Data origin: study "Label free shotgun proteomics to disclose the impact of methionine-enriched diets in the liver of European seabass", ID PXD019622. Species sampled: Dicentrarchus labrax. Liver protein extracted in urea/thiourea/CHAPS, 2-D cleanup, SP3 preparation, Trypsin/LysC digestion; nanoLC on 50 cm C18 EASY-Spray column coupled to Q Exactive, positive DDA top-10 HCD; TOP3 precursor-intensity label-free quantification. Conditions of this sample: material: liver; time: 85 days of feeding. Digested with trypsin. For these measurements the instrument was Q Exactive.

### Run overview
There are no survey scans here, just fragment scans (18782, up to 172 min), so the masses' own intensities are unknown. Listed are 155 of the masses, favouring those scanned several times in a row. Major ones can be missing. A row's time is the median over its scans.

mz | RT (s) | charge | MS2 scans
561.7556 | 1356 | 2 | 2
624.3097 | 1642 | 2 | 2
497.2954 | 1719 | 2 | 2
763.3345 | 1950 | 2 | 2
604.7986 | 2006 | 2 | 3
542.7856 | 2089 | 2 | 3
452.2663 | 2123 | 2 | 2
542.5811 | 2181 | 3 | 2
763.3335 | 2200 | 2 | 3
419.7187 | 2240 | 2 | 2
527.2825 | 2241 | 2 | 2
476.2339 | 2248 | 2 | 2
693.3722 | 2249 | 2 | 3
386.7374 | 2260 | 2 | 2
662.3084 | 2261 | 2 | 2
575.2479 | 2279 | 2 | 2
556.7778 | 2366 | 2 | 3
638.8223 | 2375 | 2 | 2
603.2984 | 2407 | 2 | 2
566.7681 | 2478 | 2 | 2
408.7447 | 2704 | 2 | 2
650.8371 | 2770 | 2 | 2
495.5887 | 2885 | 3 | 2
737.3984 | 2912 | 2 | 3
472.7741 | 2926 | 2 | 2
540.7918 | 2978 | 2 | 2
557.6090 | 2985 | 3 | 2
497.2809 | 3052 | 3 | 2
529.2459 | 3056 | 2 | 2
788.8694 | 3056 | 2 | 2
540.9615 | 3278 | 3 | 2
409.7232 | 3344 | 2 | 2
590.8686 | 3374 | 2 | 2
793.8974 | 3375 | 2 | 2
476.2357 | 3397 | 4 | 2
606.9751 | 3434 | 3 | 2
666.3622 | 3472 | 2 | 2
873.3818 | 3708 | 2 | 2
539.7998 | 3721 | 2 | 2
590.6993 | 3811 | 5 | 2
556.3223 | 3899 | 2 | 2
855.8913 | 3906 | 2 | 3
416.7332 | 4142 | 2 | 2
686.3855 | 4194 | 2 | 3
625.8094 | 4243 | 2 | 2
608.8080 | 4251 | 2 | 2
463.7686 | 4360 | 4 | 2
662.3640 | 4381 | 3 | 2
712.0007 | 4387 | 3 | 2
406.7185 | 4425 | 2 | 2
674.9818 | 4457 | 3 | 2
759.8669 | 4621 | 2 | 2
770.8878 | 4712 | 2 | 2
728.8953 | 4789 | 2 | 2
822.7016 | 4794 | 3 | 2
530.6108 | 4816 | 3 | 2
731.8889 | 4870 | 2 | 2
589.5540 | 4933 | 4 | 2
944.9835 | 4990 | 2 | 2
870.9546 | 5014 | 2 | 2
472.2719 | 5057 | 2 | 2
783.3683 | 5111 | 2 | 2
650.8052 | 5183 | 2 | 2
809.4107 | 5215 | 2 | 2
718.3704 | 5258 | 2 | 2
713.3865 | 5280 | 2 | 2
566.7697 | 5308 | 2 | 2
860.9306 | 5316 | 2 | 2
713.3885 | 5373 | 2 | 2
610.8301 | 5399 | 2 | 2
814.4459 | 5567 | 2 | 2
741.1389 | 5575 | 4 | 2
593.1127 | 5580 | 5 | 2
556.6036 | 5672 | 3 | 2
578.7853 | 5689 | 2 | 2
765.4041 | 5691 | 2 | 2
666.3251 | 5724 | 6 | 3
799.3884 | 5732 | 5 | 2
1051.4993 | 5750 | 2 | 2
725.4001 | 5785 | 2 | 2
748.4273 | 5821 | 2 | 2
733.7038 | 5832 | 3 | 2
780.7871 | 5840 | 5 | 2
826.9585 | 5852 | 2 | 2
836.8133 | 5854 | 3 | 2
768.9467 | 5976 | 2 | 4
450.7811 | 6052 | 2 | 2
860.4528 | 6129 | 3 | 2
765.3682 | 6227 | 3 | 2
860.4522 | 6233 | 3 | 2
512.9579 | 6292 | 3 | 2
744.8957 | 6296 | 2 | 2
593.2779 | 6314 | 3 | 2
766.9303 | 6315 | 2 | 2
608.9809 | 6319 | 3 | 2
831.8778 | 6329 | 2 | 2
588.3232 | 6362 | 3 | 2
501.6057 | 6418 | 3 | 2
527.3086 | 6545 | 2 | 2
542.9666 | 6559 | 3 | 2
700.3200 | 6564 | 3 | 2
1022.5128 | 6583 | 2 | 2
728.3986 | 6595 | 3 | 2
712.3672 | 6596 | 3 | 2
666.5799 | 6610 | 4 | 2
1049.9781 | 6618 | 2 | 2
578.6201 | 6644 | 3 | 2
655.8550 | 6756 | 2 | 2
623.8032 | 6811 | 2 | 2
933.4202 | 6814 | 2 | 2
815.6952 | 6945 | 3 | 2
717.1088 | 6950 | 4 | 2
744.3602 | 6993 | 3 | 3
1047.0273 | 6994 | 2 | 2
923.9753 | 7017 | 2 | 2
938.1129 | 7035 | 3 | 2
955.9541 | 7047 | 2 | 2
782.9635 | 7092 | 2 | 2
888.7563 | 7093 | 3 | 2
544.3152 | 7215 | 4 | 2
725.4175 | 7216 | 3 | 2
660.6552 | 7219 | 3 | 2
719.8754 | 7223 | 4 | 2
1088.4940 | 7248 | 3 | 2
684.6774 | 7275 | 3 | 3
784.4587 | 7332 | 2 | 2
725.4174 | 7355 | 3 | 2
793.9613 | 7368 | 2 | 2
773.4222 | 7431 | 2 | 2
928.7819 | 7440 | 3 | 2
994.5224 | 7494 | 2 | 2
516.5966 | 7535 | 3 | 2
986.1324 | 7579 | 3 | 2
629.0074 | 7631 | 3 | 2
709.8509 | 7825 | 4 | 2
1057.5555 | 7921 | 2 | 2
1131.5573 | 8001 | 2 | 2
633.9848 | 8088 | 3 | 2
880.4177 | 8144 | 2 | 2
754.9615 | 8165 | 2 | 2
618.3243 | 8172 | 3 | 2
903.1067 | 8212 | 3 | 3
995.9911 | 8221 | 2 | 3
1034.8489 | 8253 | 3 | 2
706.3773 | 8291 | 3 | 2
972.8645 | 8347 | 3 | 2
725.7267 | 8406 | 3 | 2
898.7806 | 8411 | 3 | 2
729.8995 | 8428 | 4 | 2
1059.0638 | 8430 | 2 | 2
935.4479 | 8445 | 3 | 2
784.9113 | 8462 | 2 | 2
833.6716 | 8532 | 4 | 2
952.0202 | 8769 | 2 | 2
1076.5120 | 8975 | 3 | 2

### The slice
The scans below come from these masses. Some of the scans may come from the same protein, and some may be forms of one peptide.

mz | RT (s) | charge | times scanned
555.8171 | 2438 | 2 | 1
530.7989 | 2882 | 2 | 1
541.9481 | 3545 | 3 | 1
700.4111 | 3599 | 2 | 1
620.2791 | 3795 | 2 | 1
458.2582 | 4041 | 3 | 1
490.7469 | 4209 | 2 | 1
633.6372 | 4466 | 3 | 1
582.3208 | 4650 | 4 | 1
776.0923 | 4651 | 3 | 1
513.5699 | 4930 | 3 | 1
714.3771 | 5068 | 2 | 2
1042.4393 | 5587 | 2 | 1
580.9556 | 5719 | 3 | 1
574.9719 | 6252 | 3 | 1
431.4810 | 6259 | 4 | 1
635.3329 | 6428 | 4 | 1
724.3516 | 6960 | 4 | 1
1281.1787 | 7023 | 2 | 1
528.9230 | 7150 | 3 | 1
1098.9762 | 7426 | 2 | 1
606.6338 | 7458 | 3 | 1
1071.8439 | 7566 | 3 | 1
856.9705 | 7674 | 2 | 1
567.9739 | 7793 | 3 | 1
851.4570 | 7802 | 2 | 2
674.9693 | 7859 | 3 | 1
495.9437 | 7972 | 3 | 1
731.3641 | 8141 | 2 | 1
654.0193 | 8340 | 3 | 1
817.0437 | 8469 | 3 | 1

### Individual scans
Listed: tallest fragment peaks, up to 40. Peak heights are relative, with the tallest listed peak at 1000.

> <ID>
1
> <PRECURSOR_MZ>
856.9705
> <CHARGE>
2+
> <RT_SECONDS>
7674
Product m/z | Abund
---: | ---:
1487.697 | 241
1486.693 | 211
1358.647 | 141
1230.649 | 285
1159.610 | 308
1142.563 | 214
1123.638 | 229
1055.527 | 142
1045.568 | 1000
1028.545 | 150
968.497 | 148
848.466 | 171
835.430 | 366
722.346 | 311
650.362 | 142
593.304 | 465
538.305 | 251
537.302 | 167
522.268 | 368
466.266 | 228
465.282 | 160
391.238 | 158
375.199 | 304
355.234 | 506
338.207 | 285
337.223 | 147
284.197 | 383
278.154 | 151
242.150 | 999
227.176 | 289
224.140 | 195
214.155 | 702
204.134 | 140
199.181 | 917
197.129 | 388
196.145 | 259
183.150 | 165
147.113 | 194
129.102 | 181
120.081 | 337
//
First choice: QLLQANPILEAFGNGK [99%]
Annotated peaks: 147.113: y1; 204.134: y2; 375.199: y4; 522.268: y5; 593.304: y6; 722.346: y7; 835.430: y8; 1045.568: y10; 1159.610: y11; 1230.649: y12; 242.150: b2; 355.234: b3; 129.102: y1-H2O; 1028.545: y10-NH3; 224.140: b2-H2O; 337.223: b3-H2O; 338.207: b3-NH3; 465.282: b4-H2O; 466.266: b4-NH3; 537.302: b5-NH3; 650.362: b6-H2O; 214.155: a2; 199.181: internal LL-CO; 227.176: internal LL; 120.081: immonium F

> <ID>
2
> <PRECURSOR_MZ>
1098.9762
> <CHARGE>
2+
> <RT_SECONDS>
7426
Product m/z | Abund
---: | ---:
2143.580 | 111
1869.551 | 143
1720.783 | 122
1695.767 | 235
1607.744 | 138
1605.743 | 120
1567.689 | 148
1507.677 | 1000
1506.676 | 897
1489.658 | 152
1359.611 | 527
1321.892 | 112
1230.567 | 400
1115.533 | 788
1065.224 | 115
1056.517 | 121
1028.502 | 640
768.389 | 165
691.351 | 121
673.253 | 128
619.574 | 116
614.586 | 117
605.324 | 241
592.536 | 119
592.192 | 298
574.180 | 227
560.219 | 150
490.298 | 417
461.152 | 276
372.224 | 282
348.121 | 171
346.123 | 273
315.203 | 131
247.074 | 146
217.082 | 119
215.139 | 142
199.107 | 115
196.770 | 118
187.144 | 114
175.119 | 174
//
First choice: MDTEDVFEDSPYYDTLTR [90%]
Annotated peaks: 175.119: y1; 490.298: y4; 605.324: y5; 768.389: y6; 1028.502: y8; 1115.533: y9; 1230.567: y10; 1359.611: y11; 1506.676: y12; 1605.743: y13; 1720.783: y14; 247.074: b2; 348.121: b3; 592.192: b5; 372.224: y3-NH3; 1489.658: y12-NH3; 574.180: b5-H2O; 673.253: b6-H2O; 187.144: internal TL-CO; 215.139: internal TL; 217.082: internal DT; 346.123: internal DTE; 461.152: internal DTED; 1507.677: y12 iso1

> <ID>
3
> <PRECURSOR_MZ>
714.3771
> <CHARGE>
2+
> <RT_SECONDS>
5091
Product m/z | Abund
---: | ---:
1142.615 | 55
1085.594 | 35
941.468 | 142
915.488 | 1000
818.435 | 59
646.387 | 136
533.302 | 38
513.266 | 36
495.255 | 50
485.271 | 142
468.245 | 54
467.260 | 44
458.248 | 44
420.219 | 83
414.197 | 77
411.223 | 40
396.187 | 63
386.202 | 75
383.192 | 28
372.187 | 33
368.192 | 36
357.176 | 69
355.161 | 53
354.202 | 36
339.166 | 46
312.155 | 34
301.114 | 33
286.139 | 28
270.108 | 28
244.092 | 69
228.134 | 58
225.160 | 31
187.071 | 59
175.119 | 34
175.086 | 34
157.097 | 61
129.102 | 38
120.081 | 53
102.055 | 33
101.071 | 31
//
First choice: VGEGGLPGDLIGTSR [99%]
Annotated peaks: 175.119: y1; 420.219: y4; 533.302: y5; 646.387: y6; 818.435: y8; 915.488: y9; 458.248: y9(2+); 1085.594: y11; 1142.615: y12; 157.097: b2; 286.139: b3; 513.266: b6; 495.255: b6-H2O; 129.102: a2; 485.271: a6; 187.071: internal GE; 228.134: internal GGL; 244.092: internal GEG; 270.108: internal PGD; 301.114: internal GEGG; 357.176: internal EGGL; 383.192: internal LPGD; 102.055: immonium E

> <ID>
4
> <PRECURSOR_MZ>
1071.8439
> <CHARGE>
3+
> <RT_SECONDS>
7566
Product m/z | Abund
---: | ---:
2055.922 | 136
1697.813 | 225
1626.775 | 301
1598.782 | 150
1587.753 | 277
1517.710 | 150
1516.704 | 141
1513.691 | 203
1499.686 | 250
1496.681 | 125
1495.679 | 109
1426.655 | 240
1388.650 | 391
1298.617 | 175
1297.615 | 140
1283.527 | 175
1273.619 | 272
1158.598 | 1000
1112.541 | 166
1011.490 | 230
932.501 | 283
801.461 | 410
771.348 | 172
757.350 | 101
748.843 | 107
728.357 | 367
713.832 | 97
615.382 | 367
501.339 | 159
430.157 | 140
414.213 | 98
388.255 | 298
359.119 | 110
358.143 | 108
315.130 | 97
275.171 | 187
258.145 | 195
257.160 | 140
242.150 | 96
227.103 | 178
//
First choice: IVDEDRPWTGQESLAQDDPEMWNLLQK [99%]
Annotated peaks: 275.171: y2; 388.255: y3; 501.339: y4; 615.382: y5; 801.461: y6; 932.501: y7; 1158.598: y9; 1273.619: y10; 1388.650: y11; 1516.704: y12; 1587.753: y13; 728.357: b6; 1011.490: b8; 1112.541: b9; 1297.615: b11; 1426.655: b12; 713.832: b12(2+); 1513.691: b13; 757.350: b13(2+); 1626.775: b14; 1697.813: b15; 2055.922: b18; 257.160: y2-H2O; 258.145: y2-NH3; 1499.686: y12-NH3; 1495.679: b13-H2O; 1598.782: a14; 227.103: internal PE; 242.150: internal LQ; 315.130: internal GQE; 358.143: internal PEM; 359.119: internal QDD; 414.213: internal WNL; 430.157: internal AQDD; 771.348: internal PEMWNL; 1298.617: b11 iso1; 1496.681: b13-H2O iso1; 1517.710: y12 iso1

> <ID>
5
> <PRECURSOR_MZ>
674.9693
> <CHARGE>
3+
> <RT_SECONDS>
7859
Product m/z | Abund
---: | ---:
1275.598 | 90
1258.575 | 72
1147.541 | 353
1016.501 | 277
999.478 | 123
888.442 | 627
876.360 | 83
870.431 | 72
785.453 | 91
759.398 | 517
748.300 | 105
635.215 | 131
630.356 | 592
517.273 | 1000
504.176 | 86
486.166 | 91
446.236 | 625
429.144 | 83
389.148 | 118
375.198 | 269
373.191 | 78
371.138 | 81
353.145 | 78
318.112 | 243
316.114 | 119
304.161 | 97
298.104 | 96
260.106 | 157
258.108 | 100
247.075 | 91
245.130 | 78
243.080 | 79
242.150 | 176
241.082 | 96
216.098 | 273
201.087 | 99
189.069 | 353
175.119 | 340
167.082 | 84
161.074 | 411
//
First choice: GMEADMLQMQEELAAAER [99%]
Annotated peaks: 175.119: y1; 304.161: y2; 375.198: y3; 446.236: y4; 517.273: y5; 630.356: y6; 759.398: y7; 888.442: y8; 1016.501: y9; 1147.541: y10; 1275.598: y11; 189.069: b2; 318.112: b3; 389.148: b4; 504.176: b5; 635.215: b6; 748.300: b7; 876.360: b8; 870.431: y8-H2O; 999.478: y9-NH3; 1258.575: y11-NH3; 371.138: b4-H2O; 486.166: b5-H2O; 161.074: a2; 201.087: internal EA; 242.150: internal LQ; 245.130: internal ML; 247.075: internal DM; 258.108: internal QE; 260.106: internal QM; 298.104: internal EAD-H2O; 316.114: internal EAD; 373.191: internal MLQ

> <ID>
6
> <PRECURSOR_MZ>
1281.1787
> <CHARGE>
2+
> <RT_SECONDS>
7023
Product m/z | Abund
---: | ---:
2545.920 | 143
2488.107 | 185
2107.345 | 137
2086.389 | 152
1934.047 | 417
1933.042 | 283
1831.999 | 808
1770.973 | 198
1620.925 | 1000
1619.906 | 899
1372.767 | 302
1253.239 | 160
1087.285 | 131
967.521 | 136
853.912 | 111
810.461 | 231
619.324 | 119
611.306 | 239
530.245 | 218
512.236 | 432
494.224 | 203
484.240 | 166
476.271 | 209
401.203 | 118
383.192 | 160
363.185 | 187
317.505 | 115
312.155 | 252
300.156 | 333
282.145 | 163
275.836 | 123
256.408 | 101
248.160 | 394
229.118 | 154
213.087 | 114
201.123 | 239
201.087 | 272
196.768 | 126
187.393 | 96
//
First choice: EAVETVTPDPLYYRPVAIALDTK [85%]; EAVTEVTPDPLYYRPVAIALDTK [5%]
The order of two neighbouring residues is in doubt.
Annotated peaks under the best match: 248.160: y2; 363.185: y3; 476.271: y4; 1619.906: y14; 810.461: y14(2+); 1831.999: y16; 1933.042: y17; 201.087: b2; 300.156: b3; 530.245: b5; 282.145: b3-H2O; 512.236: b5-H2O; 611.306: b6-H2O; 201.123: internal TV; 213.087: internal PD; 229.118: internal VE; 401.203: internal AVET; 1934.047: y17 iso1

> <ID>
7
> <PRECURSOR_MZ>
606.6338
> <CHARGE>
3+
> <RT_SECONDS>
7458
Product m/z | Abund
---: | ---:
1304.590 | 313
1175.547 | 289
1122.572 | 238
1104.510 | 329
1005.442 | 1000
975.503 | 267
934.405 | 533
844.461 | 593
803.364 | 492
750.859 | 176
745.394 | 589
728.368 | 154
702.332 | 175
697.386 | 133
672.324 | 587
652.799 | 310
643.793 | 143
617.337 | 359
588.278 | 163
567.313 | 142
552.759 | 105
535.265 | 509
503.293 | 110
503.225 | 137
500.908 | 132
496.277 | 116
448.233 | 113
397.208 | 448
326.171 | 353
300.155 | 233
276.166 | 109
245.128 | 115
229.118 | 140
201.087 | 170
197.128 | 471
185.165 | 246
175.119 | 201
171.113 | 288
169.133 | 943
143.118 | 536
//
First choice: GLFPVEAVAMMHSIC[Carbamidomethyl]R [99%]
Annotated peaks: 175.119: y1; 448.233: y3; 535.265: y4; 672.324: y5; 803.364: y6; 934.405: y7; 1005.442: y8; 503.225: y8(2+); 1104.510: y9; 552.759: y9(2+); 1175.547: y10; 588.278: y10(2+); 1304.590: y11; 652.799: y11(2+); 702.332: y12(2+); 750.859: y13(2+); 500.908: y13(3+); 171.113: b2; 643.793: y11-H2O(2+); 143.118: a2; 169.133: internal PV-CO; 197.128: internal PV; 201.087: internal EA; 229.118: internal VE; 245.128: internal FP; 300.155: internal VEA; 326.171: internal PVE; 397.208: internal PVEA; 496.277: internal PVEAV; 567.313: internal PVEAVA
Probable co-eluting peptide: IVGDLAQFMVQNNLTR, 3+, precursor 606.99. Ions: 276.166: y2; 503.293: y4; 617.337: y5; 697.386: b7; 745.394: y6; 844.461: b8; 975.503: b9; 1122.572: y9

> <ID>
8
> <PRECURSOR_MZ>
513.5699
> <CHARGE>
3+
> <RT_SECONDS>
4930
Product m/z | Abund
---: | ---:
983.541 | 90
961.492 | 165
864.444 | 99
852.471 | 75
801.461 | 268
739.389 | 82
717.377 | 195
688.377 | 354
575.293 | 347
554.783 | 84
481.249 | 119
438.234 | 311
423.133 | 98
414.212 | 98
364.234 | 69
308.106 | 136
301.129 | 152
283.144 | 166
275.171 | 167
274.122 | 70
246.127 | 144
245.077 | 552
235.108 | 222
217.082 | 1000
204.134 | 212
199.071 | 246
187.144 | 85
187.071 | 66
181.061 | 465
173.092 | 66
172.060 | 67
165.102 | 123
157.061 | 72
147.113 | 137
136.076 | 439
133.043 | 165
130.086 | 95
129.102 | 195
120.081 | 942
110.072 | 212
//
First choice: DEADFC[Carbamidomethyl]IIHYAGK [99%]
Annotated peaks: 147.113: y1; 204.134: y2; 275.171: y3; 438.234: y4; 575.293: y5; 688.377: y6; 801.461: y7; 961.492: y8; 481.249: y8(2+); 554.783: y9(2+); 245.077: b2; 129.102: y1-H2O; 130.086: y1-NH3; 217.082: a2; 187.071: internal AD; 235.108: internal YA; 246.127: internal C[Carbamidomethyl]I-CO; 274.122: internal C[Carbamidomethyl]I; 301.129: internal HY; 308.106: internal FC[Carbamidomethyl]; 364.234: internal IIH; 414.212: internal IHY; 423.133: internal DFC[Carbamidomethyl]; 110.072: immonium H; 120.081: immonium F; 133.043: immonium C(cam); 136.076: immonium Y

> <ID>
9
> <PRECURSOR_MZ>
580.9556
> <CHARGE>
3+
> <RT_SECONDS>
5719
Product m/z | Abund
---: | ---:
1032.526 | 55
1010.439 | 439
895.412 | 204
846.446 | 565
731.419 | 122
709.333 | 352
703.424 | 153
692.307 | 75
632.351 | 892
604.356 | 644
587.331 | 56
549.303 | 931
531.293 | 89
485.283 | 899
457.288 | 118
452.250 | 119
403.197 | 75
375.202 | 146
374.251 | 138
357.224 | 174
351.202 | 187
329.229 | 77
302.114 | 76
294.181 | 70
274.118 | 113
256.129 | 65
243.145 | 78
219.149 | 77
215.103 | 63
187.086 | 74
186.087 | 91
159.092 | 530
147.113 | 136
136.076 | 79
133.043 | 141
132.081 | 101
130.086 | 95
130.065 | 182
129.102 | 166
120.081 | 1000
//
First choice: RSIQFVDWC[Carbamidomethyl]PTGFK [99%]
Annotated peaks: 147.113: y1; 294.181: y2; 351.202: y3; 452.250: y4; 549.303: y5; 709.333: y6; 895.412: y7; 1010.439: y8; 357.224: b3; 485.283: b4; 243.145: b4(2+); 632.351: b5; 731.419: b6; 846.446: b7; 1032.526: b8; 129.102: y1-H2O; 130.086: y1-NH3; 531.293: y5-H2O; 692.307: y6-NH3; 329.229: a3; 457.288: a4; 604.356: a5; 703.424: a6; 215.103: internal VD; 256.129: internal PTG; 274.118: internal DW-CO; 302.114: internal DW; 375.202: internal QFV; 403.197: internal PTGF; 120.081: immonium F; 133.043: immonium C(cam); 159.092: immonium W

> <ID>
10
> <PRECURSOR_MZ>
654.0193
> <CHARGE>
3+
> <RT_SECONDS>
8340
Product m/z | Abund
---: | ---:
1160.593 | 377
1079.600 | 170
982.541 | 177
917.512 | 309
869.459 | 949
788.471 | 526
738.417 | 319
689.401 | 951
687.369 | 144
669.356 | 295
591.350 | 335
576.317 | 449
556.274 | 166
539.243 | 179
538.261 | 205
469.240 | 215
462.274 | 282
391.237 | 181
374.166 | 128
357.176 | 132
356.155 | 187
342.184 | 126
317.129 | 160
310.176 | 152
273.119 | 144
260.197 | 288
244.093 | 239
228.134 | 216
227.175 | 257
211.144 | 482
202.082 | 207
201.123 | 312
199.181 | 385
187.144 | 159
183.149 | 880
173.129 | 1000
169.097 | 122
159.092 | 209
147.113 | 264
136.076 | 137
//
First choice: SLSNATIINEEVLNAMLK [99%]
Annotated peaks: 147.113: y1; 260.197: y2; 391.237: y3; 462.274: y4; 576.317: y5; 689.401: y6; 788.471: y7; 917.512: y8; 1160.593: y10; 201.123: b2; 687.369: b7; 556.274: b6-H2O; 669.356: b7-H2O; 173.129: a2; 199.181: internal II-CO; 202.082: internal SN; 227.175: internal II; 228.134: internal IN; 244.093: internal NE; 273.119: internal SNA; 317.129: internal NAM; 357.176: internal INE; 374.166: internal SNAT

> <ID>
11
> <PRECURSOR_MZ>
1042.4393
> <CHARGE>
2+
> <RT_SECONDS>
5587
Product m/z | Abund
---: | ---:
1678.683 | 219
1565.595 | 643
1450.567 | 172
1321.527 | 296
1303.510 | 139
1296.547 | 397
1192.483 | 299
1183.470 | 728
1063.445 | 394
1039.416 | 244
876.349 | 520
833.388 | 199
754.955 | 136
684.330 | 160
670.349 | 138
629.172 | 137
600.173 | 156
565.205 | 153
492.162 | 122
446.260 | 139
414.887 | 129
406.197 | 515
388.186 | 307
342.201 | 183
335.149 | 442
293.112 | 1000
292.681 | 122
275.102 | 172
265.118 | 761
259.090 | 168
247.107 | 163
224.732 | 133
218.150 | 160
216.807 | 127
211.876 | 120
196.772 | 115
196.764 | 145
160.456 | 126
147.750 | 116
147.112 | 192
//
First choice: EYLLDEEEDDEEEDLAK [99%]
Annotated peaks: 147.112: y1; 218.150: y2; 446.260: y4; 833.388: y7; 1063.445: y9; 1192.483: y10; 1321.527: y11; 1450.567: y12; 1565.595: y13; 1678.683: y14; 293.112: b2; 406.197: b3; 1303.510: y11-H2O; 275.102: b2-H2O; 388.186: b3-H2O; 265.118: a2; 259.090: internal EE; 342.201: internal LLD

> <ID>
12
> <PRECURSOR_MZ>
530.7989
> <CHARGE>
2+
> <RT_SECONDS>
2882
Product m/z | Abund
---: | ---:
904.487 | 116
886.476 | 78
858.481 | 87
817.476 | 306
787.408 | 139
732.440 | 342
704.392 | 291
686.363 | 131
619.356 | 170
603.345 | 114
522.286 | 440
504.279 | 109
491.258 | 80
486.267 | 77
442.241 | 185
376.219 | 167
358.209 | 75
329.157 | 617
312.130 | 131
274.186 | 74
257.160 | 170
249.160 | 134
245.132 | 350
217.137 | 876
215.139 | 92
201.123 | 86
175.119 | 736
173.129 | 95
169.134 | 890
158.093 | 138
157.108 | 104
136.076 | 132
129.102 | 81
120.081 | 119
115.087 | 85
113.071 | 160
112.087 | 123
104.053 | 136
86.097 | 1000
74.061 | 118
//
First choice: RGDLPFTVR [99%]
Annotated peaks: 175.119: y1; 274.186: y2; 619.356: y5; 732.440: y6; 904.487: y8; 329.157: b3; 442.241: b4; 686.363: b6; 787.408: b7; 886.476: b8; 157.108: y1-H2O; 158.093: y1-NH3; 257.160: y2-NH3; 358.209: y3-NH3; 312.130: b3-NH3; 858.481: a8; 522.286: precursor-NH3(2+); 173.129: internal TV-CO; 201.123: internal TV; 74.061: immonium T; 86.097: immonium L/I; 112.087: immonium R-NH3; 120.081: immonium F

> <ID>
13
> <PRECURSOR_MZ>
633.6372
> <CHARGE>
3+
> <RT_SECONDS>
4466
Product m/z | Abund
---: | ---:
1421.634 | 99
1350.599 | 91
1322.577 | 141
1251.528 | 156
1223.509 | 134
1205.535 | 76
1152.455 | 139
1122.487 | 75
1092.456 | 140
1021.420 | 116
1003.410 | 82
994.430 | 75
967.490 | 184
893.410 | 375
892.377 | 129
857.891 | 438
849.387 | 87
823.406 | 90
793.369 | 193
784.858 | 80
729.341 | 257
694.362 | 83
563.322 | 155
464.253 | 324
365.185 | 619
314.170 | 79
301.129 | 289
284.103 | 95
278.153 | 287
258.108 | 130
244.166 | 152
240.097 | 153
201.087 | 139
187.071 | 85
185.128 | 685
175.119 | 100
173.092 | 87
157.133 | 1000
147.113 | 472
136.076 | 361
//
First choice: LAEQAERYDEMVVSMK [99%]
Annotated peaks: 147.113: y1; 278.153: y2; 365.185: y3; 464.253: y4; 563.322: y5; 694.362: y6; 823.406: y7; 729.341: y12(2+); 793.369: y13(2+); 857.891: y14(2+); 893.410: y15(2+); 185.128: b2; 314.170: b3; 1205.535: b10; 784.858: y13-NH3(2+); 157.133: a2; 173.092: internal AE-CO; 201.087: internal AE; 240.097: internal EQ-H2O; 258.108: internal EQ; 136.076: immonium Y

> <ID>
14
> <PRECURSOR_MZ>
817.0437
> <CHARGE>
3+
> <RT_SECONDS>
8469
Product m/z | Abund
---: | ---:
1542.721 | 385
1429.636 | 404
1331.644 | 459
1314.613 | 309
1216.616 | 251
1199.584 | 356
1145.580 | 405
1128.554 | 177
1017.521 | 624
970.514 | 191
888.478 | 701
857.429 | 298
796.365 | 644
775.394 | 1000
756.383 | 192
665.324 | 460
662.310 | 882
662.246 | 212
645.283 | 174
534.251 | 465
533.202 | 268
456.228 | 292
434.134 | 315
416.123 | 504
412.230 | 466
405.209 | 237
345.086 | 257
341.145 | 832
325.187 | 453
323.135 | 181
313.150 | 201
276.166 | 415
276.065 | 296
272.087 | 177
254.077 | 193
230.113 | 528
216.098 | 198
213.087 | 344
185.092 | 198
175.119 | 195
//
First choice: DC[Carbamidomethyl]SAVESQLQDAQELLQEETR [99%]
Annotated peaks: 175.119: y1; 276.166: y2; 405.209: y3; 534.251: y4; 662.310: y5; 775.394: y6; 888.478: y7; 1017.521: y8; 1145.580: y9; 1216.616: y10; 1331.644: y11; 276.065: b2; 434.134: b4; 533.202: b5; 662.246: b6; 645.283: y5-NH3; 1128.554: y9-NH3; 1199.584: y10-NH3; 1314.613: y11-NH3; 345.086: b3-H2O; 416.123: b4-H2O; 216.098: internal SQ

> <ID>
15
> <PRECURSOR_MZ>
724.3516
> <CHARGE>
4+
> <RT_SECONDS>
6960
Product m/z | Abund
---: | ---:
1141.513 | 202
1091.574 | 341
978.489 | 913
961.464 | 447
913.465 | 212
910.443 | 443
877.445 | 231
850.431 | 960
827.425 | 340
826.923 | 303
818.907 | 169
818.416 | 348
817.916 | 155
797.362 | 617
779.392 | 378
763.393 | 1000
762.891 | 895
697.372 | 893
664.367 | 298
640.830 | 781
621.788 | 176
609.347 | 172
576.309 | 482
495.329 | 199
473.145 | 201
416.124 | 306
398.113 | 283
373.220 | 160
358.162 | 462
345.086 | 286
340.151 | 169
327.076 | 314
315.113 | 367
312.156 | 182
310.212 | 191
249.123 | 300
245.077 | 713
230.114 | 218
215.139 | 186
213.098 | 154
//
First choice: C[Carbamidomethyl]N[Ammonia-loss]SAGKPVIC[Carbamidomethyl]ATQMLESMVAHPRPTR [40%]
Annotated peaks: 373.220: y3; 576.309: y10(2+); 640.830: y11(2+); 697.372: y12(2+); 762.891: y13(2+); 826.923: y14(2+); 877.445: y15(2+); 345.086: b3; 416.124: b4; 473.145: b5; 797.362: b8; 910.443: b9; 1141.513: b11; 621.788: b12(2+); 609.347: y5-NH3; 817.916: y14-H2O(2+); 818.416: y14-NH3(2+); 327.076: b3-H2O; 398.113: b4-H2O; 230.114: internal TQ; 310.212: internal PVI; 763.393: y13(2+) iso1; 827.425: y14(2+) iso1

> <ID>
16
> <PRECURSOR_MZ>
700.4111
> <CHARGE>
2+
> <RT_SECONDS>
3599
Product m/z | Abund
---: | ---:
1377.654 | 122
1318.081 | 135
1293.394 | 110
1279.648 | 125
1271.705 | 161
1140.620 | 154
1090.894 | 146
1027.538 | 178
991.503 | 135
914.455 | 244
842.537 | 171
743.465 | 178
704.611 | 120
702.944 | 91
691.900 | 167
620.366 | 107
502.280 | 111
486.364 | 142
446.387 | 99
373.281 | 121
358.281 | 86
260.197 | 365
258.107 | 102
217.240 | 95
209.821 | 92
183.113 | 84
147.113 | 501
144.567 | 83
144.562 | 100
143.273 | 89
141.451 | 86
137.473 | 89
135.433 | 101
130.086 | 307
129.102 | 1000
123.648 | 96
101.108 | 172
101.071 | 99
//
First choice: KAETQVQELLLK [99%]
Annotated peaks: 147.113: y1; 260.197: y2; 373.281: y3; 486.364: y4; 743.465: y6; 842.537: y7; 914.455: b8; 1027.538: b9; 1140.620: b10; 129.102: y1-H2O; 130.086: y1-NH3; 183.113: b2-NH3; 101.108: a1; 691.900: precursor-NH3(2+); 258.107: internal QE; 101.071: immonium Q

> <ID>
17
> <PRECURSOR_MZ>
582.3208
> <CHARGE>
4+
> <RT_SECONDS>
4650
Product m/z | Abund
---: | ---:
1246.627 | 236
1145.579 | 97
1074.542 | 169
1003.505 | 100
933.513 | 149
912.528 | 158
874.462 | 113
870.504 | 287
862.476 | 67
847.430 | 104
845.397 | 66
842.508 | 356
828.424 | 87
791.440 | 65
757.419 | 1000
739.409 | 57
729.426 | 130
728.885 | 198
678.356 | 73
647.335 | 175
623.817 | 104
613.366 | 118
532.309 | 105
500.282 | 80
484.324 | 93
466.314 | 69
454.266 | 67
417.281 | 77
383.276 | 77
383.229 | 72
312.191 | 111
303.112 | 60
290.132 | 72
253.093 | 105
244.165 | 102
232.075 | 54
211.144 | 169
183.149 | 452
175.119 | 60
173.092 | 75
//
First choice: RILTESGLPITAAENLDDAAKK [99%]
Annotated peaks: 417.281: y4; 532.309: y5; 647.335: y6; 874.462: y8; 1003.505: y9; 1074.542: y10; 1145.579: y11; 1246.627: y12; 623.817: y12(2+); 728.885: y14(2+); 383.276: b3; 484.324: b4; 613.366: b5; 757.419: b7; 870.504: b8; 466.314: b4-H2O; 739.409: b7-H2O; 729.426: a7; 842.508: a8; 173.092: internal TA; 183.149: internal LP-CO; 211.144: internal LP; 312.191: internal PIT; 383.229: internal PITA; 454.266: internal PITAA

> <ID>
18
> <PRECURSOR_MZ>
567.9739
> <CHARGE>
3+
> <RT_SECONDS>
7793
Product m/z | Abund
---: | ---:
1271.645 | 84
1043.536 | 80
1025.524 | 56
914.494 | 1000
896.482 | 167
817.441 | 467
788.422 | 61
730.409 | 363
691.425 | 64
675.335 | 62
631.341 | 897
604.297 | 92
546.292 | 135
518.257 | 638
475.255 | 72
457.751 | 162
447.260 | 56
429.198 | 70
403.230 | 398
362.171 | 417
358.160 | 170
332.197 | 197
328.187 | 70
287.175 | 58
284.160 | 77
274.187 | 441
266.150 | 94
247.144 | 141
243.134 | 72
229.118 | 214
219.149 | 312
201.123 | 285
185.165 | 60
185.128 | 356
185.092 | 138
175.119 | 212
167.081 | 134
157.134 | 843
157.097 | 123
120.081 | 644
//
First choice: AIFVDLEPSVIDEVR [99%]
Annotated peaks: 175.119: y1; 274.187: y2; 403.230: y3; 518.257: y4; 631.341: y5; 730.409: y6; 817.441: y7; 914.494: y8; 457.751: y8(2+); 1043.536: y9; 1271.645: y11; 185.128: b2; 332.197: b3; 546.292: b5; 788.422: b7; 896.482: y8-H2O; 1025.524: y9-H2O; 157.134: a2; 157.097: internal PS-CO; 167.081: internal PS-H2O; 185.092: internal PS; 201.123: internal DL-CO; 219.149: internal FV-CO; 229.118: internal DL; 243.134: internal LE; 247.144: internal FV; 266.150: internal PSV-H2O; 284.160: internal PSV; 328.187: internal VDL; 358.160: internal DLE; 362.171: internal FVD; 475.255: internal IFVD; 120.081: immonium F

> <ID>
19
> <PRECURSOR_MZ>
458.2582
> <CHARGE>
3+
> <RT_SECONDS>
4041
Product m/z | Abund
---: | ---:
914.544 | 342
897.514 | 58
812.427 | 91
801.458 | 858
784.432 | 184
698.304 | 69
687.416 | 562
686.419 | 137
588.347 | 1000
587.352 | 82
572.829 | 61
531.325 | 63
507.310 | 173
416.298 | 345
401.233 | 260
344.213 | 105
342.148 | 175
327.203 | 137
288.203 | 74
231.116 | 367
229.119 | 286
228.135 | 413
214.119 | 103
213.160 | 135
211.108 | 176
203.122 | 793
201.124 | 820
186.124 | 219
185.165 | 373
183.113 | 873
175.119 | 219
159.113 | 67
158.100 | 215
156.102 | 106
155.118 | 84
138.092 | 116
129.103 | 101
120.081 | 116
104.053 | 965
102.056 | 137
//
First choice: EVMVINVGDKLR [99%]
Annotated peaks: 175.119: y1; 288.203: y2; 416.298: y3; 531.325: y4; 588.347: y5; 687.416: y6; 344.213: y6(2+); 801.458: y7; 401.233: y7(2+); 914.544: y8; 507.310: y9(2+); 572.829: y10(2+); 229.119: b2; 784.432: y7-NH3; 897.514: y8-NH3; 211.108: b2-H2O; 342.148: b3-H2O; 102.056: a1; 201.124: a2; 185.165: internal VI-CO; 186.124: internal NV-CO; 203.122: internal VM-CO; 213.160: internal VI; 214.119: internal NV; 228.135: internal IN; 231.116: internal VM; 327.203: internal VIN; 104.053: immonium M

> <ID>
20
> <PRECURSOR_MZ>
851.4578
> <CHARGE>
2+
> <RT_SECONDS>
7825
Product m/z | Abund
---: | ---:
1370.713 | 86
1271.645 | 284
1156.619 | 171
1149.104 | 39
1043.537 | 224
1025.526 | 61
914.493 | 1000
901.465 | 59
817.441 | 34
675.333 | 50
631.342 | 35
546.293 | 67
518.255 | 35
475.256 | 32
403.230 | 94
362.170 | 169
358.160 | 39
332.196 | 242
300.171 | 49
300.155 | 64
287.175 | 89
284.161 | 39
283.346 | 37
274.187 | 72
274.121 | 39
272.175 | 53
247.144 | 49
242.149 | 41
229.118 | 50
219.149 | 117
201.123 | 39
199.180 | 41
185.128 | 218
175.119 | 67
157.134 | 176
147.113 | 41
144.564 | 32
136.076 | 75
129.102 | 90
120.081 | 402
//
The same neutral mass as scan 18, in a different charge state. Shared peaks include that scan's y2, y3, y4, y5, y7, y8, y9 and y11.
First choice: AIFVDLEPSVIDEVR [99%]
Annotated peaks: 175.119: y1; 274.187: y2; 403.230: y3; 518.255: y4; 631.342: y5; 817.441: y7; 914.493: y8; 1043.537: y9; 1156.619: y10; 1271.645: y11; 1370.713: y12; 185.128: b2; 332.196: b3; 546.293: b5; 1025.526: y9-H2O; 157.134: a2; 201.123: internal DL-CO; 219.149: internal FV-CO; 229.118: internal DL; 247.144: internal FV; 284.161: internal PSV; 358.160: internal DLE; 362.170: internal FVD; 475.256: internal IFVD; 120.081: immonium F

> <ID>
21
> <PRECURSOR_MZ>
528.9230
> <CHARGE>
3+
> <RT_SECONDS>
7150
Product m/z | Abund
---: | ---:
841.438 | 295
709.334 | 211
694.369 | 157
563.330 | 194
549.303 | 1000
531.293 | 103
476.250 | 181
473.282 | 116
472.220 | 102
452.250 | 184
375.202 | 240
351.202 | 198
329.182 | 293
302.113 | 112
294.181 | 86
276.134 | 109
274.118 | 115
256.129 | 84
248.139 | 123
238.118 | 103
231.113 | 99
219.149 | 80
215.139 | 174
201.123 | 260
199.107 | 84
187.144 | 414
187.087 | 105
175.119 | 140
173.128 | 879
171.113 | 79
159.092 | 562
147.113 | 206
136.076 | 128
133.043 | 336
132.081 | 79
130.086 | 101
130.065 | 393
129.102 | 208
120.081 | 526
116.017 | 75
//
Against scan 9, the neutral mass is about 156.10 Da lighter. Recurring here: scan 9's y1, y2, y3, y4, y5 and y6. Shifted by that mass: scan 9's b3 to 201.123 (b2 here), b4 to 329.182 (b3 here), b5 to 476.250 (b4 here).
First choice: SIQFVDWC[Carbamidomethyl]PTGFK [99%]
Annotated peaks: 147.113: y1; 294.181: y2; 351.202: y3; 452.250: y4; 549.303: y5; 709.334: y6; 201.123: b2; 329.182: b3; 476.250: b4; 129.102: y1-H2O; 130.086: y1-NH3; 531.293: y5-H2O; 173.128: a2; 171.113: internal PT-CO; 199.107: internal PT; 238.118: internal PTG-H2O; 248.139: internal QF-CO; 256.129: internal PTG; 274.118: internal DW-CO; 276.134: internal QF; 302.113: internal DW; 375.202: internal QFV; 120.081: immonium F; 133.043: immonium C(cam); 159.092: immonium W

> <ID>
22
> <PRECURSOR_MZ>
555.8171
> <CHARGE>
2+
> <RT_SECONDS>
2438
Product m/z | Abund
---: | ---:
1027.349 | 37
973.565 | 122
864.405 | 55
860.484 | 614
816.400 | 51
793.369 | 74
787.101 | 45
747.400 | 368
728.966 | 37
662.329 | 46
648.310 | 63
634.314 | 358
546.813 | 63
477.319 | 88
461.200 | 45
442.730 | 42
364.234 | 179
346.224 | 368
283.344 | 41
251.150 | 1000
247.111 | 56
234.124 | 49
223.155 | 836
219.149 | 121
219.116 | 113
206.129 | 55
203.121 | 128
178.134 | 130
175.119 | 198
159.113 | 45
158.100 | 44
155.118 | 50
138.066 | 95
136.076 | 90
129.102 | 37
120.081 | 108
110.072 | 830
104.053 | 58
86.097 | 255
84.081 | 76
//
First choice: HLLIGVTSDR [99%]
Annotated peaks: 175.119: y1; 634.314: y6; 747.400: y7; 860.484: y8; 973.565: y9; 251.150: b2; 364.234: b3; 477.319: b4; 461.200: y4-NH3; 346.224: b3-H2O; 223.155: a2; 546.813: precursor-H2O(2+); 86.097: immonium L/I; 110.072: immonium H

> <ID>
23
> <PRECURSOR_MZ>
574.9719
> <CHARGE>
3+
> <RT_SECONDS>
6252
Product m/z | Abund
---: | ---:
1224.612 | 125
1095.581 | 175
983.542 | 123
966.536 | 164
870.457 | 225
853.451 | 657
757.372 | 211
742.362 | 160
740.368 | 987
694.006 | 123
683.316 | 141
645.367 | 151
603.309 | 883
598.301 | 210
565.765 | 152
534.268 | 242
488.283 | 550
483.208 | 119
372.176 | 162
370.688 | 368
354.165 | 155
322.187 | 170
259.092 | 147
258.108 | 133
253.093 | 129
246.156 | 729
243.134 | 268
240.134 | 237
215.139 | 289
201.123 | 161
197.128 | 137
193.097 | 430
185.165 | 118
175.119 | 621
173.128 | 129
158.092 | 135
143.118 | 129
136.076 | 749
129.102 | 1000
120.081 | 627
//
First choice: KQELEEILHDLEAR [99%]
Annotated peaks: 175.119: y1; 246.156: y2; 488.283: y4; 603.309: y5; 740.368: y6; 370.688: y6(2+); 853.451: y7; 966.536: y8; 1095.581: y9; 1224.612: y10; 757.372: b6; 870.457: b7; 983.542: b8; 158.092: y1-NH3; 240.134: b2-NH3; 120.081: b2-H2O(2+); 215.139: internal EL-CO; 243.134: internal EL; 253.093: internal HD; 258.108: internal QE; 259.092: internal EE; 354.165: internal ELE-H2O; 372.176: internal ELE

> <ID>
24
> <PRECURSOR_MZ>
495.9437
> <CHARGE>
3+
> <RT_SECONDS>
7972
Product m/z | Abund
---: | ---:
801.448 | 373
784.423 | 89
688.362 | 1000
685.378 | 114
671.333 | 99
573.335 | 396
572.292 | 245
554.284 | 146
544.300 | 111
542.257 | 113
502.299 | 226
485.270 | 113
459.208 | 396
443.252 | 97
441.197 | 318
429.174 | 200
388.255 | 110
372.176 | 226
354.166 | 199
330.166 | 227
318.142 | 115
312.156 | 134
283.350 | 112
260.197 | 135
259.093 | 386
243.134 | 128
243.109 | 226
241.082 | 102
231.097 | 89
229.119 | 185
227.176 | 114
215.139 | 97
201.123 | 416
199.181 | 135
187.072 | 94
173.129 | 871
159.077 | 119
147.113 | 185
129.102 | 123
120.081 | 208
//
First choice: SLEELLLDANQLK [99%]
Annotated peaks: 147.113: y1; 260.197: y2; 388.255: y3; 502.299: y4; 573.335: y5; 688.362: y6; 801.448: y7; 201.123: b2; 330.166: b3; 459.208: b4; 572.292: b5; 685.378: b6; 129.102: y1-H2O; 485.270: y4-NH3; 671.333: y6-NH3; 784.423: y7-NH3; 312.156: b3-H2O; 441.197: b4-H2O; 554.284: b5-H2O; 173.129: a2; 544.300: a5; 159.077: internal DA-CO; 187.072: internal DA; 199.181: internal LL-CO; 215.139: internal LE-CO; 227.176: internal LL; 229.119: internal LD; 231.097: internal EE-CO; 241.082: internal EE-H2O; 243.109: internal NQ; 243.134: internal LE; 259.093: internal EE; 354.166: internal LEE-H2O; 372.176: internal LEE; 429.174: internal DANQ

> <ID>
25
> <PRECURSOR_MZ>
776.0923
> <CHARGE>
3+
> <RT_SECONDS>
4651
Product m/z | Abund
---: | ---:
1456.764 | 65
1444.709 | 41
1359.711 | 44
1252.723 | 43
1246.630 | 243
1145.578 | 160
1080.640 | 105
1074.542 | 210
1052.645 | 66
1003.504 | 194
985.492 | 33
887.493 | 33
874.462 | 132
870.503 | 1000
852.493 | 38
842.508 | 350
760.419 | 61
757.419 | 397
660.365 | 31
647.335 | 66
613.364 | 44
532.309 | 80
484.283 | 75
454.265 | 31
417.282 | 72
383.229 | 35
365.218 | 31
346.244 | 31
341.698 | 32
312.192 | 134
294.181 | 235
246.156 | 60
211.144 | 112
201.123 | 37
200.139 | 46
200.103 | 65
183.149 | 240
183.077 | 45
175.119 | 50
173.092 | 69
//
Same neutral mass as scan 17, at another charge and at about the same time. Shared peaks include scan 17's y4, y5, y6, y8, y9, y10, y11 and y12.
First choice: RILTESGLPITAAENLDDAAKK [99%]
Annotated peaks: 346.244: y3; 417.282: y4; 532.309: y5; 647.335: y6; 760.419: y7; 874.462: y8; 1003.504: y9; 1074.542: y10; 1145.578: y11; 1246.630: y12; 1359.711: y13; 1456.764: y14; 613.364: b5; 757.419: b7; 870.503: b8; 484.283: b9(2+); 1080.640: b10; 1252.723: b12; 985.492: y9-H2O; 341.698: b6-H2O(2+); 852.493: b8-H2O; 842.508: a8; 1052.645: a10; 173.092: internal TA; 183.149: internal LP-CO; 200.139: internal AK; 211.144: internal LP; 294.181: internal PIT-H2O; 312.192: internal PIT; 383.229: internal PITA; 454.265: internal PITAA

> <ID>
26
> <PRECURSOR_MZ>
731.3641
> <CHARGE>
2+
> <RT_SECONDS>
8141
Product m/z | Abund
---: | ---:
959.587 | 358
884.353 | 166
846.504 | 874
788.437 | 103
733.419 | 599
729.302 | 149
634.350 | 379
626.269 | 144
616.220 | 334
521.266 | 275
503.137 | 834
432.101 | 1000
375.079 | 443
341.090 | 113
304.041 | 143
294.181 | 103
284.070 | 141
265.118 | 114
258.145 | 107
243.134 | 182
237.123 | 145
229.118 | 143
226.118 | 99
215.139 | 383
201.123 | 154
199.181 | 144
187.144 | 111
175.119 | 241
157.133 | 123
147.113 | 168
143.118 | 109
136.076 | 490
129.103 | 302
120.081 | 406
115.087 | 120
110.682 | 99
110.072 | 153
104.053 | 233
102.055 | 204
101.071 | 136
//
First choice: C[Pyro-carbamidomethyl]C[Carbamidomethyl]AGAIIVLTTSGR [90%]
Annotated peaks: 175.119: y1; 521.266: y5; 634.350: y6; 733.419: y7; 846.504: y8; 959.587: y9; 304.041: b2; 375.079: b3; 432.101: b4; 503.137: b5; 616.220: b6; 729.302: b7; 187.144: internal LT-CO; 215.139: internal LT

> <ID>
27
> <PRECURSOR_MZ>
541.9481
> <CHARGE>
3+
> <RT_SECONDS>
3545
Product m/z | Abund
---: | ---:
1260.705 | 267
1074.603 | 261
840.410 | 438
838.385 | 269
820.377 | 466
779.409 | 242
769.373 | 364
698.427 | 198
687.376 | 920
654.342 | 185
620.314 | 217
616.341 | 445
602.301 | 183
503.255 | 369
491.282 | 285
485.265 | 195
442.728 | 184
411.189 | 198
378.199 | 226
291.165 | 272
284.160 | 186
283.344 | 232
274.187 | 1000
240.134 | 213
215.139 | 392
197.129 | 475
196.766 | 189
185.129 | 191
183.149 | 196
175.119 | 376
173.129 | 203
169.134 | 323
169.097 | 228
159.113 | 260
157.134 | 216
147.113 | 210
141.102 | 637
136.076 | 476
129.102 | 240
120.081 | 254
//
First choice: HPLTGGGMSVALNDVR [90%]
Annotated peaks: 175.119: y1; 274.187: y2; 503.255: y4; 616.341: y5; 687.376: y6; 620.314: b7; 838.385: b9; 602.301: b7-H2O; 820.377: b9-H2O

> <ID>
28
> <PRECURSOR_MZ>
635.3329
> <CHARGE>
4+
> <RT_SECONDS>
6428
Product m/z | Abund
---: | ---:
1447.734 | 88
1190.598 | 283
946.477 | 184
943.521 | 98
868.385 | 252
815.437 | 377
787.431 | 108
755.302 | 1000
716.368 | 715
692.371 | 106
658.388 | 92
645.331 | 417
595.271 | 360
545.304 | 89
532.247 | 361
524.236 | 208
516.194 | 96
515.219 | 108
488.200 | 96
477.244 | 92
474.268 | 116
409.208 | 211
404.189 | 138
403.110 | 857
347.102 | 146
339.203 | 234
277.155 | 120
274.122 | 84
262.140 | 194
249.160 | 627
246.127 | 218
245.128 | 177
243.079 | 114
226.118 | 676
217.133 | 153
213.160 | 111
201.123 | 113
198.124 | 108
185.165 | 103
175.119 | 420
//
First choice: IYPQLPEHLKEPFMVALQNDR [99%]
Annotated peaks: 175.119: y1; 404.189: y3; 532.247: y4; 645.331: y5; 716.368: y6; 815.437: y7; 946.477: y8; 1190.598: y10; 1447.734: y12; 277.155: b2; 515.219: y4-NH3; 249.160: a2; 339.203: internal PQL; 477.244: internal LPEH
Probable co-eluting peptide: GHVDVLAPTVQELAGLER, 3+, precursor 635.35. Ions: 474.268: y4; 545.304: y5; 658.388: y6; 692.371: b7; 787.431: y7

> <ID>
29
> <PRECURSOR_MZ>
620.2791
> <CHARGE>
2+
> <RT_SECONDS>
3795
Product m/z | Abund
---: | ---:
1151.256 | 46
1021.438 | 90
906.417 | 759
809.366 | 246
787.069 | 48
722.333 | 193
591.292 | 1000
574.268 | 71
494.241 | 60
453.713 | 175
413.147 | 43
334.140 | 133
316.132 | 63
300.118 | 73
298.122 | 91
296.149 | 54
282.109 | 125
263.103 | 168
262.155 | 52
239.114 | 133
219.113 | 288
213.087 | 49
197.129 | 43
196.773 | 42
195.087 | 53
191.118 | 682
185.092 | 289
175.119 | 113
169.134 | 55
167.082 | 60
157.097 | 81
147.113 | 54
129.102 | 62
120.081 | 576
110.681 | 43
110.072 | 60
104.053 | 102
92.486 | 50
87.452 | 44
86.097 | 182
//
First choice: AFDPSMPSTMR [99%]
Annotated peaks: 175.119: y1; 494.241: y4; 591.292: y5; 296.149: y5(2+); 722.333: y6; 809.366: y7; 906.417: y8; 453.713: y8(2+); 1021.438: y9; 219.113: b2; 334.140: b3; 574.268: y5-NH3; 316.132: b3-H2O; 191.118: a2; 157.097: internal PS-CO; 167.082: internal PS-H2O; 185.092: internal PS; 213.087: internal DP; 263.103: internal FD; 282.109: internal DPS-H2O; 300.118: internal DPS; 104.053: immonium M; 120.081: immonium F

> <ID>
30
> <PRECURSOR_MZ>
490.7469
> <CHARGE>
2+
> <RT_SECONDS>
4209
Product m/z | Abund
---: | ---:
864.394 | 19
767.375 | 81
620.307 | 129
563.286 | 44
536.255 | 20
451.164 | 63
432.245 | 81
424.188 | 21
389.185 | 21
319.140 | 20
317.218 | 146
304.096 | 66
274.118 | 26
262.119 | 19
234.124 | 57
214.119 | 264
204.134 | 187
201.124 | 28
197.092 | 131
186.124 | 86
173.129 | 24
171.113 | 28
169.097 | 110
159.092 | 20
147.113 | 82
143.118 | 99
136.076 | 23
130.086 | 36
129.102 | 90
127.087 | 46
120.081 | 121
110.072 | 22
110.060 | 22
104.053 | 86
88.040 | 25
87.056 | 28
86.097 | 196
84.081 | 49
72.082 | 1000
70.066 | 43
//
First choice: VNFGMDIGK [99%]
Annotated peaks: 147.113: y1; 204.134: y2; 317.218: y3; 432.245: y4; 563.286: y5; 620.307: y6; 767.375: y7; 214.119: b2; 129.102: y1-H2O; 130.086: y1-NH3; 864.394: y8-NH3; 197.092: b2-NH3; 186.124: a2; 143.118: internal IG-CO; 171.113: internal IG; 234.124: internal NF-CO; 262.119: internal NF; 304.096: internal GMD; 319.140: internal NFG; 451.164: internal FGMD; 72.082: immonium V; 84.081: immonium K-NH3; 86.097: immonium L/I; 87.056: immonium N; 88.040: immonium D; 104.053: immonium M; 120.081: immonium F

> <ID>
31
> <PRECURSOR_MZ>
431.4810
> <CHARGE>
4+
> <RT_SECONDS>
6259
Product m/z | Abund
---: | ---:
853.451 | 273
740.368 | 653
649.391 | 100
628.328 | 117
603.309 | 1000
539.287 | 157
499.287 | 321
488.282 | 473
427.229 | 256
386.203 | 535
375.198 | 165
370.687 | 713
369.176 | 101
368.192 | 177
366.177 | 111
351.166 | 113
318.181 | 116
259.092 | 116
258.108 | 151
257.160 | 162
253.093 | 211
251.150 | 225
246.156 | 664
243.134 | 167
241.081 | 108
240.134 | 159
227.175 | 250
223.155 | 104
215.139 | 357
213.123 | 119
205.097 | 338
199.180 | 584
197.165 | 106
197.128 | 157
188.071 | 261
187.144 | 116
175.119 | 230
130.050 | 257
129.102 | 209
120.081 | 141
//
The same neutral mass as scan 23, in a different charge state and at about the same time. Recurring here: scan 23's y1, y2, y4, y5, y6, y6(2+) and y7.
First choice: KQELEEILHDLEAR [99%]
Annotated peaks: 175.119: y1; 246.156: y2; 375.198: y3; 488.282: y4; 603.309: y5; 740.368: y6; 370.687: y6(2+); 853.451: y7; 427.229: y7(2+); 257.160: b2; 386.203: b3; 499.287: b4; 628.328: b5; 539.287: y9-H2O(2+); 240.134: b2-NH3; 120.081: b2-H2O(2+); 368.192: b3-H2O; 369.176: b3-NH3; 199.180: internal IL-CO; 215.139: internal EL-CO; 223.155: internal LH-CO; 227.175: internal IL; 241.081: internal EE-H2O; 243.134: internal EL; 251.150: internal LH; 253.093: internal HD; 258.108: internal QE; 259.092: internal EE; 366.177: internal LHD

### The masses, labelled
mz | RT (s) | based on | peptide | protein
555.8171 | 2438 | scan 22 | HLLIGVTSDR | atp5f1c
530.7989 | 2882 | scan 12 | RGDLPFTVR | Myosin-9 (A0A8C4IEF8)
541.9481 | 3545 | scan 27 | HPLTGGGMSVALNDVR | sqlea
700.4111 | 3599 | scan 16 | KAETQVQELLLK | Myosin-9 (A0A8C4IEF8)
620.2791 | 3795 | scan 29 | AFDPSMPSTMR | Fumarylacetoacetate hydrolase domain containing 2A (A0A8C4IHH5)
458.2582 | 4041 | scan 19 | EVMVINVGDKLR | atp5f1c
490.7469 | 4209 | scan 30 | VNFGMDIGK | pklr
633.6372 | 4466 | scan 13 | LAEQAERYDEMVVSMK | ywhae1
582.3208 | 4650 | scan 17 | RILTESGLPITAAENLDDAAKK | SUCLG2
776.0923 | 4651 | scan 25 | RILTESGLPITAAENLDDAAKK | SUCLG2
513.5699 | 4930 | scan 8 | DEADFC[Carbamidomethyl]IIHYAGK | Myosin-9 (A0A8C4IEF8)
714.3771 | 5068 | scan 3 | VGEGGLPGDLIGTSR | Flavin-containing monooxygenase (A0A8C4DPE2)
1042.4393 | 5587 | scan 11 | EYLLDEEEDDEEEDLAK | Protein scribble homolog (A0A8C4F9Y3)
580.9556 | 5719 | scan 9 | RSIQFVDWC[Carbamidomethyl]PTGFK | Tubulin alpha chain (A0A8C4IV72)
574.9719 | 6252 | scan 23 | KQELEEILHDLEAR | Myosin-9 (A0A8C4IEF8)
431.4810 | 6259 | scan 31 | KQELEEILHDLEAR | Myosin-9 (A0A8C4IEF8)
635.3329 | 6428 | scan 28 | IYPQLPEHLKEPFMVALQNDR | sqlea
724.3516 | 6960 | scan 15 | C[Carbamidomethyl]N[Ammonia-loss]SAGKPVIC[Carbamidomethyl]ATQMLESMVAHPRPTR (only a guess) | pklr, if the peptide is right
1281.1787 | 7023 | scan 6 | EAVETVTPDPLYYRPVAIALDTK | pklr
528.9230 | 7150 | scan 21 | SIQFVDWC[Carbamidomethyl]PTGFK | Tubulin alpha chain (A0A8C4IV72)
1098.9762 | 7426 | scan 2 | MDTEDVFEDSPYYDTLTR | Prominin 1 b (A0A8C4I9I1)
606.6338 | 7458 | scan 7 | GLFPVEAVAMMHSIC[Carbamidomethyl]R | pklr
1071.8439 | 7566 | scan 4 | IVDEDRPWTGQESLAQDDPEMWNLLQK | SHMT2
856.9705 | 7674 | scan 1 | QLLQANPILEAFGNGK | Myosin-9 (A0A8C4IEF8)
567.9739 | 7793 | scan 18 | AIFVDLEPSVIDEVR | Tubulin alpha chain (A0A8C4IV72)
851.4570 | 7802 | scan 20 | AIFVDLEPSVIDEVR | Tubulin alpha chain (A0A8C4IV72)
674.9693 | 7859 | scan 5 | GMEADMLQMQEELAAAER | Myosin-9 (A0A8C4IEF8)
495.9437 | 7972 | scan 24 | SLEELLLDANQLK | Protein scribble homolog (A0A8C4F9Y3)
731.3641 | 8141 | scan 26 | C[Pyro-carbamidomethyl]C[Carbamidomethyl]AGAIIVLTTSGR | pklr
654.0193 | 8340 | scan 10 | SLSNATIINEEVLNAMLK | srp54
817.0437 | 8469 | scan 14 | DC[Carbamidomethyl]SAVESQLQDAQELLQEETR | Myosin-9 (A0A8C4IEF8)

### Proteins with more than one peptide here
- Scans 1, 5, 8, 12, 14, 16, 23 and 31: 7 peptides of Myosin-9 (LOC127357124, A0A8C4IEF8). These scans cover residues 215-230, 569-581, 913-926, 1252-1263, 1305-1325, 1680-1697 and 1926-1934 of its 1960 residues.
- Scans 6, 7, 26 and 30: 4 peptides of Pyruvate kinase (pklr, A0A8C4GJQ6). These scans cover residues 138-160, 414-429, 469-482 and 536-544 of its 577 residues. Scan 15 may belong here too.
- Scans 9, 18, 20 and 21: 3 peptides of Tubulin alpha chain (LOC127378933, A0A8C4IV72). These scans cover residues 70-84 and 344-357 of its 454 residues.
- Scans 11 and 24: 2 peptides of Protein scribble homolog (A0A8C4F9Y3). These scans cover residues 37-49 and 1453-1469 of its 1765 residues.
- Scans 19 and 22: 2 peptides of ATP synthase subunit gamma (atp5f1c, A0A8C4IM61). These scans cover residues 87-96 and 123-134 of its 294 residues.
- Scans 27 and 28: 2 peptides of Squalene monooxygenase (sqlea, A0A8C4FAI9). These scans cover residues 361-381 and 411-426 of its 571 residues.